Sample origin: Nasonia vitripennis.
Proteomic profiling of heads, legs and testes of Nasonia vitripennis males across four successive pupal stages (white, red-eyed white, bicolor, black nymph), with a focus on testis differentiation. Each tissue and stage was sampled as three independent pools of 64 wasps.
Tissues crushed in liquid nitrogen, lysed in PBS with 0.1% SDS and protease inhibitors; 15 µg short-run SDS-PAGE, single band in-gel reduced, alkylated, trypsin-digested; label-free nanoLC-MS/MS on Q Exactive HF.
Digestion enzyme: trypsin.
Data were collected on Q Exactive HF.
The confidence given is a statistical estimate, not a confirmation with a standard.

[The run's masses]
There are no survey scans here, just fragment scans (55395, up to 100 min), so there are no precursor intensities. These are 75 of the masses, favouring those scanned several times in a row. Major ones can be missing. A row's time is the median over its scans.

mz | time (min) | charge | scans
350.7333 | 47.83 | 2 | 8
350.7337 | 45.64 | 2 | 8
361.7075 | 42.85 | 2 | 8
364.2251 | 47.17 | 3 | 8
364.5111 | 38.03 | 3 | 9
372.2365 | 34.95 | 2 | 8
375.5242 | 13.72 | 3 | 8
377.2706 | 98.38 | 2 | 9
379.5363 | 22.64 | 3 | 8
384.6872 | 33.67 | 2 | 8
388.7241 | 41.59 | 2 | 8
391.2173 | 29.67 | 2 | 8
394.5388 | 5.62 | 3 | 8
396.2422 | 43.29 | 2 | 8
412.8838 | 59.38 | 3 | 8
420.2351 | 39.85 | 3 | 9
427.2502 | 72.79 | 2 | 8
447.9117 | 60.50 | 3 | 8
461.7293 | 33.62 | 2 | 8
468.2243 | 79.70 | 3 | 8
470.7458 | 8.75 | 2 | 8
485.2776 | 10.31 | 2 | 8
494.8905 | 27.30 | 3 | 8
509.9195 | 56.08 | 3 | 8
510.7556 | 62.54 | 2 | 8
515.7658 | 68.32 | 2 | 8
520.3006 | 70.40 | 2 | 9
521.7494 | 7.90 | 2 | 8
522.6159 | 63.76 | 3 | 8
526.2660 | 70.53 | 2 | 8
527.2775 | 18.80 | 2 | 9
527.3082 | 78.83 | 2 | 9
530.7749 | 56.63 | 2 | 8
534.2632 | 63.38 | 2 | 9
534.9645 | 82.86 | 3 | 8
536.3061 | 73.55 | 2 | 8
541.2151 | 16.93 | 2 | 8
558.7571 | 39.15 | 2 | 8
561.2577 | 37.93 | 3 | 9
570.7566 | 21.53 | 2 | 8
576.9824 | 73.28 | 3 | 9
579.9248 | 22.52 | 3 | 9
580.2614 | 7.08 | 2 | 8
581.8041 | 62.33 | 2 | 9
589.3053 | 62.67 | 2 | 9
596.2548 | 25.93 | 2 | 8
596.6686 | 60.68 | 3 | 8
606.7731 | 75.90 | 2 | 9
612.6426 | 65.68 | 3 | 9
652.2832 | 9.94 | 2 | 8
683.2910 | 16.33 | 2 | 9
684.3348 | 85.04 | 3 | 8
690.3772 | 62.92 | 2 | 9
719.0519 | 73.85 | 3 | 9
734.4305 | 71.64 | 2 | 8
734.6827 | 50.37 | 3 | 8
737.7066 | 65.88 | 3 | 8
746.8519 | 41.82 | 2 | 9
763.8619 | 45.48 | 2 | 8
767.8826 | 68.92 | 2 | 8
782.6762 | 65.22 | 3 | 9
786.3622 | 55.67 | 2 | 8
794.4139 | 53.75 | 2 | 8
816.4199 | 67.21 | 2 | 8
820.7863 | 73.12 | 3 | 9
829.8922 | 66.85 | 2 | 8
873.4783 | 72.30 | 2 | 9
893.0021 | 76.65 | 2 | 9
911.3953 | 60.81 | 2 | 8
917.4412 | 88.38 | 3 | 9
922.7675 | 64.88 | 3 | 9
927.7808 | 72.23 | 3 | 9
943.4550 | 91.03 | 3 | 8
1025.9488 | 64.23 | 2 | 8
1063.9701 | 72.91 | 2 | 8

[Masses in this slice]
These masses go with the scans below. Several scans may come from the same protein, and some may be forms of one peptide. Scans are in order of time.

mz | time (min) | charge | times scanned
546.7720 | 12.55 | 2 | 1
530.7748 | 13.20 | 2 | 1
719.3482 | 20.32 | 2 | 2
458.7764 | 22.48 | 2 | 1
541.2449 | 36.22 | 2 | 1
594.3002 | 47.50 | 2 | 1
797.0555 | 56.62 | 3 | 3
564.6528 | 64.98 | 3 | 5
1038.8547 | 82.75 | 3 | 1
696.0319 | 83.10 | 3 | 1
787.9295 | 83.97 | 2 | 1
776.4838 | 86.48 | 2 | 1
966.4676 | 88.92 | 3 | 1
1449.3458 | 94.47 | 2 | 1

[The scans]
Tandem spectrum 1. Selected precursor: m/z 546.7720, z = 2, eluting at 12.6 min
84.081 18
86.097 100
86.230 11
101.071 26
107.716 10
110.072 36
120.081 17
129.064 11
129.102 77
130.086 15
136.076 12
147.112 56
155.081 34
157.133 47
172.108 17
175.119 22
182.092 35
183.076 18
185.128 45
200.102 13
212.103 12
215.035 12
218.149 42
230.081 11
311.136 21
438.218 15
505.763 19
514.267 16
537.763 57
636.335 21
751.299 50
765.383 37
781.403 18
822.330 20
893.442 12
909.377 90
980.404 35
Assignment: QAQEGM[Oxidation]TLAK
How sure: near certain, 99%
Other contenders: -
Protein: MICOS complex subunit (A0A7M7T6R7)
Ion assignments: immonium K-NH3 = 84.081, immonium L/I = 86.097, a1 = 101.071, y1-H2O = 129.102, y1-NH3 = 130.086, y1 = 147.112, int(LA-CO) = 157.133, a2 = 172.108, b2-H2O = 182.092, b2-NH3 = 183.076, int(LA) = 185.128, b2 = 200.102, y2 = 218.149, b3-NH3 = 311.136, y8-H2O(2+) = 438.218, prec-H2O(2+) = 537.763, y6 = 636.335, y7 = 765.383, y8 = 893.442

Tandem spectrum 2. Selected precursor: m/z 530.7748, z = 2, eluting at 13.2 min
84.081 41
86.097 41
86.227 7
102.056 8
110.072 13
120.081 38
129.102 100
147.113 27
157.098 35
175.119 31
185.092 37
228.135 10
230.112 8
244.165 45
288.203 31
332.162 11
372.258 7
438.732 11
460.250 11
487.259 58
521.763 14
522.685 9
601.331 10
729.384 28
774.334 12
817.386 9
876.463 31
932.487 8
Assignment: SPFQNDKPK
How sure: near certain, 99%
Other contenders: -
Protein: MICOS complex subunit (A0A7M7T6R7)
Ion assignments: immonium K-NH3 = 84.081, immonium F = 120.081, y1-H2O = 129.102, y1 = 147.113, a2 = 157.098, b2 = 185.092, y2 = 244.165, b3 = 332.162, y3 = 372.258, y7(2+) = 438.732, y8(2+) = 487.259, y5 = 601.331, y6 = 729.384, b7 = 817.386, y7 = 876.463

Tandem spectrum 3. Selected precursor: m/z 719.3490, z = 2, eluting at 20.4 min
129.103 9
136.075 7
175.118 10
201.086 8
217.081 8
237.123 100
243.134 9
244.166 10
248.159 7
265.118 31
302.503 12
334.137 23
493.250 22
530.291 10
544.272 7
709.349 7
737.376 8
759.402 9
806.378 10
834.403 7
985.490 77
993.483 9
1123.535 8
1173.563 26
Assignment: TYSTPETQSQAPK
How sure: very likely, 90%
Other contenders: -
Protein: Protein CDV3 homolog (100122091, A0A7M7GFK5)
Ion assignments: y1-H2O = 129.103, immonium Y = 136.075, a2 = 237.123, y2 = 244.166, b2 = 265.118, b3-H2O = 334.137, y9(2+) = 493.250, y5 = 530.291, y7 = 759.402, y9 = 985.490, y11 = 1173.563

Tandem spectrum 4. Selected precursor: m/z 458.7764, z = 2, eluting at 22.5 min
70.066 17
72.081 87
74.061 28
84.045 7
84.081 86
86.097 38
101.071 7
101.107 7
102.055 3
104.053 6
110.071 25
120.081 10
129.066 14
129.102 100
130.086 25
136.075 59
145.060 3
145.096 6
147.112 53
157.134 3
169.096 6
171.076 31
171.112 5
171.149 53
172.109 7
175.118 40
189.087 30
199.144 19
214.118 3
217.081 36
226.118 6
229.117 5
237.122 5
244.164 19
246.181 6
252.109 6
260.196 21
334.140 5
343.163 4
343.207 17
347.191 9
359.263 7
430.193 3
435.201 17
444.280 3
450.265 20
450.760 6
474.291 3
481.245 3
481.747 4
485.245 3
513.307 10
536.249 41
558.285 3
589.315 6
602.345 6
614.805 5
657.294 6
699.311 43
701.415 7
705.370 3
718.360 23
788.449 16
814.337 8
Assignment: KSVQDVLK
How sure: near certain, 99%
Other contenders: -
Protein: MICOS complex subunit (A0A7M7T6R7)
Ion assignments: immonium V = 72.081, immonium Q-NH3 = 84.045, immonium K-NH3 = 84.081, immonium L/I = 86.097, immonium Q = 101.071, a1 = 101.107, y1-H2O = 129.102, y1-NH3 = 130.086, y1 = 147.112, y2 = 260.196, y3 = 359.263, int(SVQD) = 430.193, prec-NH3(2+) = 450.265, y4 = 474.291, b5 = 558.285, y5 = 602.345, y6 = 701.415, y7 = 788.449
Likely co-fragmented peptide: TDYTMER, charge 2, m/z 458.20; its peaks: y1 = 175.118, b2 = 217.081, y3 = 435.201, y4 = 536.249, y5 = 699.311, y6 = 814.337

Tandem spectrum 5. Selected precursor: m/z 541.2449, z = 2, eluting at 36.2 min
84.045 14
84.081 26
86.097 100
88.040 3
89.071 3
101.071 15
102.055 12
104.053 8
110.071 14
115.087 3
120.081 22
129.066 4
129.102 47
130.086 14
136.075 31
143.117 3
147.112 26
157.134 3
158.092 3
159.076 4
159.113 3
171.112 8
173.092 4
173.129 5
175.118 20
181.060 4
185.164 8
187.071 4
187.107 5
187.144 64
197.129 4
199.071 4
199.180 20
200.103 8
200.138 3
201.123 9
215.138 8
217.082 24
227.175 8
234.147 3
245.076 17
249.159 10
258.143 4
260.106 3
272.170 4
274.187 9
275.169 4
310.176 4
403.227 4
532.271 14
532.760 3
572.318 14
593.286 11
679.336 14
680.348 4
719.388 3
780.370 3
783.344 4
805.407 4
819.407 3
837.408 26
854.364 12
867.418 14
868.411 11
Assignment: DEGTFEEVR
How sure: near certain, 99%
Other contenders: -
Protein: Protein CDV3 homolog (100122091, A0A7M7GFK5)
Ion assignments: immonium E-H2O = 84.045, a1 = 88.040, immonium E = 102.055, immonium F = 120.081, y1-NH3 = 158.092, y1 = 175.118, a2 = 217.082, b2 = 245.076, y2 = 274.187, y3 = 403.227, y4 = 532.271, y5 = 679.336, y7 = 837.408

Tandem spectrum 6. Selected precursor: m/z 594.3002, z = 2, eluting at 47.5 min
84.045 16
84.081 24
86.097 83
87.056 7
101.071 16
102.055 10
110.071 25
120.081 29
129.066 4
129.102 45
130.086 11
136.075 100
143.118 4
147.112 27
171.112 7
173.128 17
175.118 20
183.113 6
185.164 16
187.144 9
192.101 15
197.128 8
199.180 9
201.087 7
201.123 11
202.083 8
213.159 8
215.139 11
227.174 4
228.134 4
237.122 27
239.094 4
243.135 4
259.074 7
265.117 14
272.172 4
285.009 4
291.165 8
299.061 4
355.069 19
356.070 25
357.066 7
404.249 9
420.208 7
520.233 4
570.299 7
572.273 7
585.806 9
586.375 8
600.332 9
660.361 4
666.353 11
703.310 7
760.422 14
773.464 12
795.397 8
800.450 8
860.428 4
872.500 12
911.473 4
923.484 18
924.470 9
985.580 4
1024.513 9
Assignment: YTYEQVLGSK
How sure: near certain, 99%
Other contenders: -
Protein: Uncharacterized protein (100123032, A0A7M7IVU3)
Ion assignments: immonium E-H2O = 84.045, immonium K-NH3 = 84.081, immonium L/I = 86.097, immonium Q = 101.071, immonium E = 102.055, y1-H2O = 129.102, y1-NH3 = 130.086, immonium Y = 136.075, y1 = 147.112, a2 = 237.122, b2 = 265.117, y3 = 291.165, y4 = 404.249, y7 = 760.422, y8 = 923.484

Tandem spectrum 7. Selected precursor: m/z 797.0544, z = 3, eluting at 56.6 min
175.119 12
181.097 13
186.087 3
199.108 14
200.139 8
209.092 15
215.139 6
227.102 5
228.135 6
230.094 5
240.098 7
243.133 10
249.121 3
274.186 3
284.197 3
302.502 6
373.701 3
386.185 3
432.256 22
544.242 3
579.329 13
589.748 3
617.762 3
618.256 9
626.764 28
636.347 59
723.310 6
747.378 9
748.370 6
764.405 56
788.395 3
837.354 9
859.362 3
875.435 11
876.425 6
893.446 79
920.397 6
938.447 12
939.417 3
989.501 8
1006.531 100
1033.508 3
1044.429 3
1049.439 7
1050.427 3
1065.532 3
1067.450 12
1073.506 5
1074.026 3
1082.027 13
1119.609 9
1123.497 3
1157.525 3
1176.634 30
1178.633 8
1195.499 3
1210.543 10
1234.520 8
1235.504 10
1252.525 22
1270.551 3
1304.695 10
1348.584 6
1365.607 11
Assignment: EPPC[Carbamidomethyl]KENTEQGILEQGFGTVR
How sure: near certain, 99%
Other contenders: -
Protein: MICOS complex subunit (A0A7M7T6R7)
Ion assignments: y1 = 175.119, int(QG) = 186.087, a2 = 199.108, b2-H2O = 209.092, int(LE-CO) = 215.139, b2 = 227.102, int(LE) = 243.133, y2 = 274.186, int(GIL) = 284.197, y7-H2O(2+) = 373.701, int(PC[Carbamidomethyl]K) = 386.185, y4 = 432.256, y5 = 579.329, b11-H2O(2+) = 626.764, y6 = 636.347, b6-H2O = 723.310, y7-NH3 = 747.378, y7 = 764.405, b7-H2O = 837.354, y8-H2O = 875.435, y8-NH3 = 876.425, y8 = 893.446, y9-NH3 = 989.501, y9 = 1006.531, y18(2+) = 1033.508, b9-H2O = 1067.450, y19-NH3(2+) = 1073.506, y19(2+) = 1082.027, y10 = 1119.609, y11 = 1176.634, b10-H2O = 1195.499, b11-H2O = 1252.525, y12 = 1304.695, b12-H2O = 1365.607

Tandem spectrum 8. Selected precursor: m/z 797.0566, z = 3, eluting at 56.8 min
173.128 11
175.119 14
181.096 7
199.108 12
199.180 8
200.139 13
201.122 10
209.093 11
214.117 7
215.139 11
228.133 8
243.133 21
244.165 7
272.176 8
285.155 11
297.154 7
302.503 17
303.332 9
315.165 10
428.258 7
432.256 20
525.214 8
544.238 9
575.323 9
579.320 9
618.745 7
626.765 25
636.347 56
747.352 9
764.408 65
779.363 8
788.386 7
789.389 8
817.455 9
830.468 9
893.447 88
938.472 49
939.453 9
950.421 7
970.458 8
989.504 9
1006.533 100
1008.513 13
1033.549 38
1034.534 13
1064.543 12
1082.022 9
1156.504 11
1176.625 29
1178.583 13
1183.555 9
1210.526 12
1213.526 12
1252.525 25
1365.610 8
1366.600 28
Same precursor as scan 7 and at about the same time. Recurring here: that scan's y4, y5, y6, y7, y8, y9, y11 and y19(2+).
Assignment: EPPC[Carbamidomethyl]KENTEQGILEQGFGTVR
How sure: very likely, 90%
Other contenders: -
Protein: MICOS complex subunit (A0A7M7T6R7)
Ion assignments: int(TV-CO) = 173.128, y1 = 175.119, a2 = 199.108, int(TV) = 201.122, b2-H2O = 209.093, int(LE-CO) = 215.139, int(LE) = 243.133, y4 = 432.256, y5 = 579.320, b11-H2O(2+) = 626.765, y6 = 636.347, y7 = 764.408, y8 = 893.447, b17-H2O(2+) = 970.458, y9-NH3 = 989.504, y9 = 1006.533, y19(2+) = 1082.022, y11 = 1176.625, b10 = 1213.526, b11-H2O = 1252.525, b12-H2O = 1365.610, b12-NH3 = 1366.600

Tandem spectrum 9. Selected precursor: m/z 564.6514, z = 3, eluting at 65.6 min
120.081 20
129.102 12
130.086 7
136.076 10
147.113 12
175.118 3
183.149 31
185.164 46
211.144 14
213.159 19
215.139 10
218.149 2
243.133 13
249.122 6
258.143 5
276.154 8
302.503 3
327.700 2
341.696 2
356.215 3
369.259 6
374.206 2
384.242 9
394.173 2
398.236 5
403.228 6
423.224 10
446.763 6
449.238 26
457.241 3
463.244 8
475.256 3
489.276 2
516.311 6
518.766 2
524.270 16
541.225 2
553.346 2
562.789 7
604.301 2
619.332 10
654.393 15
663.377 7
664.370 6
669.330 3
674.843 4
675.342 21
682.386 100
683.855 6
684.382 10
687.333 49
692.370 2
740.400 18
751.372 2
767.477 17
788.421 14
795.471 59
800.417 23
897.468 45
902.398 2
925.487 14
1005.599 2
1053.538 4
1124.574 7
Assignment: LVRPSELPIYTFEK
How sure: near certain, 99%
Other contenders: -
Protein: MICOS complex subunit (A0A7M7T6R7)
Ion assignments: immonium F = 120.081, y1-H2O = 129.102, y1-NH3 = 130.086, immonium Y = 136.076, y1 = 147.113, int(LP-CO) = 183.149, a2 = 185.164, int(LP) = 211.144, b2 = 213.159, int(EL-CO) = 215.139, int(EL) = 243.133, int(TF) = 249.122, y2-H2O = 258.143, y2 = 276.154, b6(2+) = 341.696, b3 = 369.259, int(PIY) = 374.206, b7(2+) = 398.236, y3 = 423.224, b8(2+) = 446.763, y7(2+) = 449.238, int(PIYT) = 475.256, y4 = 524.270, int(YTFE) = 541.225, b5 = 553.346, a6 = 654.393, b6-H2O = 664.370, b6 = 682.386, y5 = 687.333, y12(2+) = 740.400, a7 = 767.477, b7 = 795.471, y6 = 800.417, y7 = 897.468, b9 = 1005.599
Likely co-fragmented peptide: LVLEIAQHLGENTVR, charge 3, m/z 564.65; its peaks: y1 = 175.118, y4 = 489.276, y6 = 675.342, y7 = 788.421, y8 = 925.487, y9 = 1053.538, y10 = 1124.574

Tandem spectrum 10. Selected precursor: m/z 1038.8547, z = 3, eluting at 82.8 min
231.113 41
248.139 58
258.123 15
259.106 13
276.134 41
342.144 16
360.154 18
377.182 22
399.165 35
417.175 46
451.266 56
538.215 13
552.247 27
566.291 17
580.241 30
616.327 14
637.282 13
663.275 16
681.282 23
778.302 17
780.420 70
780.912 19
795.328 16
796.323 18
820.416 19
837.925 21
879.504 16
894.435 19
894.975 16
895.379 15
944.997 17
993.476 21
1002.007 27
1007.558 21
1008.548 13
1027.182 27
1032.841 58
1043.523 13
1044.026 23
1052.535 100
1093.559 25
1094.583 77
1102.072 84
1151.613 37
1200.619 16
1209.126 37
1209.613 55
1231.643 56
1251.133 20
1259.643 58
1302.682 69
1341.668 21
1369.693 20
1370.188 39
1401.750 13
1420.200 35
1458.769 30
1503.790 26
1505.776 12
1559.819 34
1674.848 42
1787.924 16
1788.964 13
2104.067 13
Assignment: QFTGYTDVVTNTIDTGVAHSQVTLDYLR
How sure: near certain, 99%
Other contenders: -
Protein: MICOS complex subunit (A0A7M7T6R7)
Ion assignments: a2 = 248.139, b2-H2O = 258.123, b2-NH3 = 259.106, b2 = 276.134, b3-NH3 = 360.154, b3 = 377.182, b4-NH3 = 417.175, y3 = 451.266, y4 = 566.291, b5-NH3 = 580.241, y10(2+) = 616.327, b6-NH3 = 681.282, y6 = 780.420, b7-H2O = 795.328, b7-NH3 = 796.323, y15(2+) = 837.925, y7 = 879.504, b8-NH3 = 895.379, y17(2+) = 944.997, b9-H2O = 993.476, y18(2+) = 1002.007, y8 = 1007.558, prec-H2O(3+) = 1032.841, y19-H2O(2+) = 1043.523, y19-NH3(2+) = 1044.026, y19(2+) = 1052.535, y20-NH3(2+) = 1093.559, y9 = 1094.583, y20(2+) = 1102.072, y21(2+) = 1151.613, y22-NH3(2+) = 1200.619, y22(2+) = 1209.126, y10 = 1231.643, y23-NH3(2+) = 1251.133, y23(2+) = 1259.643, y11 = 1302.682, y25(2+) = 1369.693, y25(2+) iso1 = 1370.188, y12 = 1401.750, y26(2+) = 1420.200, y13 = 1458.769, y14 = 1559.819, y15 = 1674.848, y16 = 1787.924, y19 = 2104.067

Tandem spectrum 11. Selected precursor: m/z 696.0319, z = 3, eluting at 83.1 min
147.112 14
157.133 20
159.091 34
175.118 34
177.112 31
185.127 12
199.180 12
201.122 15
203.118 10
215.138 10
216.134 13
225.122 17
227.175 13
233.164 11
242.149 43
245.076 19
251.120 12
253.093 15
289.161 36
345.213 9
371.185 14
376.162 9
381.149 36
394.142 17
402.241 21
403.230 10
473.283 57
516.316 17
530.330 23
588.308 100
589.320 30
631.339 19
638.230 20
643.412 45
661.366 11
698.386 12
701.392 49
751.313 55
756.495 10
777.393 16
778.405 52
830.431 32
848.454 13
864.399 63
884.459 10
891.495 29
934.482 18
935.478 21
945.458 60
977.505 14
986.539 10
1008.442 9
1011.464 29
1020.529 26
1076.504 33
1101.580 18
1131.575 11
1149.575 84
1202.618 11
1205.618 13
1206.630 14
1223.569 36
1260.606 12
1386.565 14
Assignment: SKPTGGGLWTDDDILELIR
How sure: very likely, 90%
Other contenders: -
Protein: Uncharacterized protein (100123032, A0A7M7IVU3)
Ion assignments: immonium W = 159.091, y1 = 175.118, b2 = 216.134, y4 = 530.330, y5 = 643.412, b8 = 698.386, y6 = 756.495, b9 = 884.459, y8 = 986.539, y9 = 1101.580, y10 = 1202.618
Likely co-fragmented peptide: DHQPC[Carbamidomethyl]IIFMDEIDAIGGR, charge 3, m/z 696.33; its peaks: b2 = 253.093, y3 = 289.161, b3 = 381.149, y5 = 473.283, y6 = 588.308, b5 = 638.230, y7 = 701.392, b6 = 751.313, y8 = 830.431, b7 = 864.399, y9 = 945.458, b8 = 1011.464, y10 = 1076.504, y11 = 1223.569

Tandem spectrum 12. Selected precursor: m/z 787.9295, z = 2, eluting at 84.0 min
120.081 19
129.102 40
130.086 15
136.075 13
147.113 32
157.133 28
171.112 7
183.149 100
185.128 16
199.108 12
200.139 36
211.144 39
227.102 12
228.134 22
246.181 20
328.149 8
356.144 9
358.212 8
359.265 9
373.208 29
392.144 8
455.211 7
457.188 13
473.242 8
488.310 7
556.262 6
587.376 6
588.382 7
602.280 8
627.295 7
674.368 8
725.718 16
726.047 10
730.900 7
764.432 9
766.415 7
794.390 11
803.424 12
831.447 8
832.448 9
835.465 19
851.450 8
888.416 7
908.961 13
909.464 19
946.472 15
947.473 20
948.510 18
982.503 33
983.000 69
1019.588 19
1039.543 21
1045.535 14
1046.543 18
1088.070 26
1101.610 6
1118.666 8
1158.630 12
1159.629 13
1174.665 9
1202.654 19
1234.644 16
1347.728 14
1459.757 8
Assignment: TPEEVALATAFNALK
How sure: very likely, 90%
Other contenders: -
Protein: Deoxyribonuclease TATDN1 (100116497, A0A7M7HCG4)
Ion assignments: immonium F = 120.081, y1-H2O = 129.102, y1-NH3 = 130.086, y1 = 147.113, a2 = 171.112, b2 = 199.108, b3 = 328.149, b4 = 457.188, b5 = 556.262, b6 = 627.295, y7 = 764.432, y8 = 835.465, y10 = 1019.588, y11 = 1118.666
Likely co-fragmented peptide: LAPIFDELGDKLVDEDVEIVK, charge 3, m/z 786.42; its peaks: b2 = 185.128, y2 = 246.181, y3 = 359.265, y4 = 488.310, y5 = 587.376, y7 = 831.447, y8 = 946.472, y9 = 1045.535, y10 = 1158.630

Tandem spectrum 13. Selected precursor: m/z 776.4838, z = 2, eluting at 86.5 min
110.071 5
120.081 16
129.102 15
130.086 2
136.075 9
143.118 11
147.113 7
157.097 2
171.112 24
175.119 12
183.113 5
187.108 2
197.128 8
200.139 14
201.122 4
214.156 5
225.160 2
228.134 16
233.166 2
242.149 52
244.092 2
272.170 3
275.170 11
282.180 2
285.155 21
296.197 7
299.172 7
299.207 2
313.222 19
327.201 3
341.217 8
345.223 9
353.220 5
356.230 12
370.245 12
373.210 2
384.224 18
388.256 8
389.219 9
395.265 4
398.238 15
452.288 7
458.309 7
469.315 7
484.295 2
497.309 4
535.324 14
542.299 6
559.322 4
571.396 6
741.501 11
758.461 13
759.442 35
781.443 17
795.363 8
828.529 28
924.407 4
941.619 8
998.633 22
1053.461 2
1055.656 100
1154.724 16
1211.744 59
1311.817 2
Assignment: IGAVGVGGLSGLILGLR
How sure: near certain, 99%
Other contenders: -
Protein: MICOS complex subunit (A0A7M7T6R7)
Ion assignments: int(VG-CO) = 129.102, a2 = 143.118, int(VG) = 157.097, b2 = 171.112, y1 = 175.119, int(LS-H2O) = 183.113, int(LS) = 201.122, a3 = 214.156, int(GAV) = 228.134, b3 = 242.149, int(GAVG) = 285.155, a4 = 313.222, int(AVGV) = 327.201, b4 = 341.217, y3 = 345.223, a5 = 370.245, b5 = 398.238, y4 = 458.309, a6 = 469.315, b6 = 497.309, y5 = 571.396, y7 = 741.501, y8 = 828.529, y9 = 941.619, y10 = 998.633, y11 = 1055.656, y12 = 1154.724, y13 = 1211.744

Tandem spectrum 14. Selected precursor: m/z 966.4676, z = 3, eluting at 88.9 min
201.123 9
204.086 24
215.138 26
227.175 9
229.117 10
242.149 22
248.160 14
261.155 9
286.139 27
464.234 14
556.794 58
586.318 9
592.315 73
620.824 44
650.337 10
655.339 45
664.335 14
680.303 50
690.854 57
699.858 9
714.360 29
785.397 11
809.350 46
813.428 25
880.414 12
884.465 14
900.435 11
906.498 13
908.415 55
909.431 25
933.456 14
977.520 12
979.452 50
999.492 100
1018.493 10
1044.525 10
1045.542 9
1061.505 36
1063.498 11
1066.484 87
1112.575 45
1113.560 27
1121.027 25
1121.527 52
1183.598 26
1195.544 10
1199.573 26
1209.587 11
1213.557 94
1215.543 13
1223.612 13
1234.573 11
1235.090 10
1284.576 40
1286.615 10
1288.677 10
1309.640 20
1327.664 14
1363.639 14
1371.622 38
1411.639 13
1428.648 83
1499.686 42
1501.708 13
Assignment: VPSTLSEVADLAGSAAGSAFSAVESETDTK
How sure: very likely, 95%
Other contenders: -
Protein: a variant or close relative of MICOS complex subunit (A0A7M7T6R7)
Ion assignments: int(LS) = 201.123, int(TL) = 215.138, int(EV) = 229.117, int(LAG) = 242.149, y2 = 248.160, int(PST) = 286.139, y4 = 464.234, y6 = 680.303, b7 = 714.360, y7 = 809.350, b8 = 813.428, b9 = 884.465, y8 = 908.415, y9 = 979.452, b10 = 999.492, y10 = 1066.484, b11 = 1112.575, b12 = 1183.598, y11-H2O = 1195.544, y11 = 1213.557, y12 = 1284.576, b14-H2O = 1309.640, b14 = 1327.664, y13 = 1371.622, y14 = 1428.648, y15 = 1499.686

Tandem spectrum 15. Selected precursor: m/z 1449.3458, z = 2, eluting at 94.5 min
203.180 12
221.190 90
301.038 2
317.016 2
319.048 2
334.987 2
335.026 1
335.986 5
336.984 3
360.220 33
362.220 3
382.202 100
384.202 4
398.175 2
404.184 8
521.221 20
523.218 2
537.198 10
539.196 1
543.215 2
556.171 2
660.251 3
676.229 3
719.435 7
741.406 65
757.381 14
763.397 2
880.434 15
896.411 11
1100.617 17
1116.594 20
Assignment: none found

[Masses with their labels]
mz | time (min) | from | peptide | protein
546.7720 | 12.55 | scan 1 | QAQEGM[Oxidation]TLAK | MICOS complex subunit (A0A7M7T6R7)
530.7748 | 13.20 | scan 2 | SPFQNDKPK | MICOS complex subunit (A0A7M7T6R7)
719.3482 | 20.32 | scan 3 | TYSTPETQSQAPK | Protein CDV3 homolog (A0A7M7GFK5)
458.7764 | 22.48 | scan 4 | KSVQDVLK | MICOS complex subunit (A0A7M7T6R7)
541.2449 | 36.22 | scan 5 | DEGTFEEVR | Protein CDV3 homolog (A0A7M7GFK5)
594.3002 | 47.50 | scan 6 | YTYEQVLGSK | Uncharacterized protein (A0A7M7IVU3)
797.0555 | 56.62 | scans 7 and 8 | EPPC[Carbamidomethyl]KENTEQGILEQGFGTVR | MICOS complex subunit (A0A7M7T6R7)
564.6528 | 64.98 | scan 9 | LVRPSELPIYTFEK | MICOS complex subunit (A0A7M7T6R7)
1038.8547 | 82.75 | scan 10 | QFTGYTDVVTNTIDTGVAHSQVTLDYLR | MICOS complex subunit (A0A7M7T6R7)
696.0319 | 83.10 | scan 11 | SKPTGGGLWTDDDILELIR | Uncharacterized protein (A0A7M7IVU3)
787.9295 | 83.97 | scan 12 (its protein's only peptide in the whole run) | TPEEVALATAFNALK | Deoxyribonuclease TATDN1 (A0A7M7HCG4) (rests on one peptide)
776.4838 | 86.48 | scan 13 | IGAVGVGGLSGLILGLR | MICOS complex subunit (A0A7M7T6R7)
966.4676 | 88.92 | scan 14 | VPSTLSEVADLAGSAAGSAFSAVESETDTK | a variant or close relative of MICOS complex subunit (A0A7M7T6R7)
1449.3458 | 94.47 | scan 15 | not assigned | -

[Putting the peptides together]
- Scans 1, 2, 4, 7, 8, 9, 10, 13 and 14: 8 peptides of MICOS complex subunit (A0A7M7T6R7) or of its close relatives.
- Scans 3 and 5: 2 peptides of Protein CDV3 homolog (100122091, A0A7M7GFK5). These scans cover residues 214-222 and 230-242 of its 257 residues.
- Scans 6 and 11: 2 peptides of Uncharacterized protein (100123032, A0A7M7IVU3). These scans cover residues 153-162 and 289-307 of its 433 residues.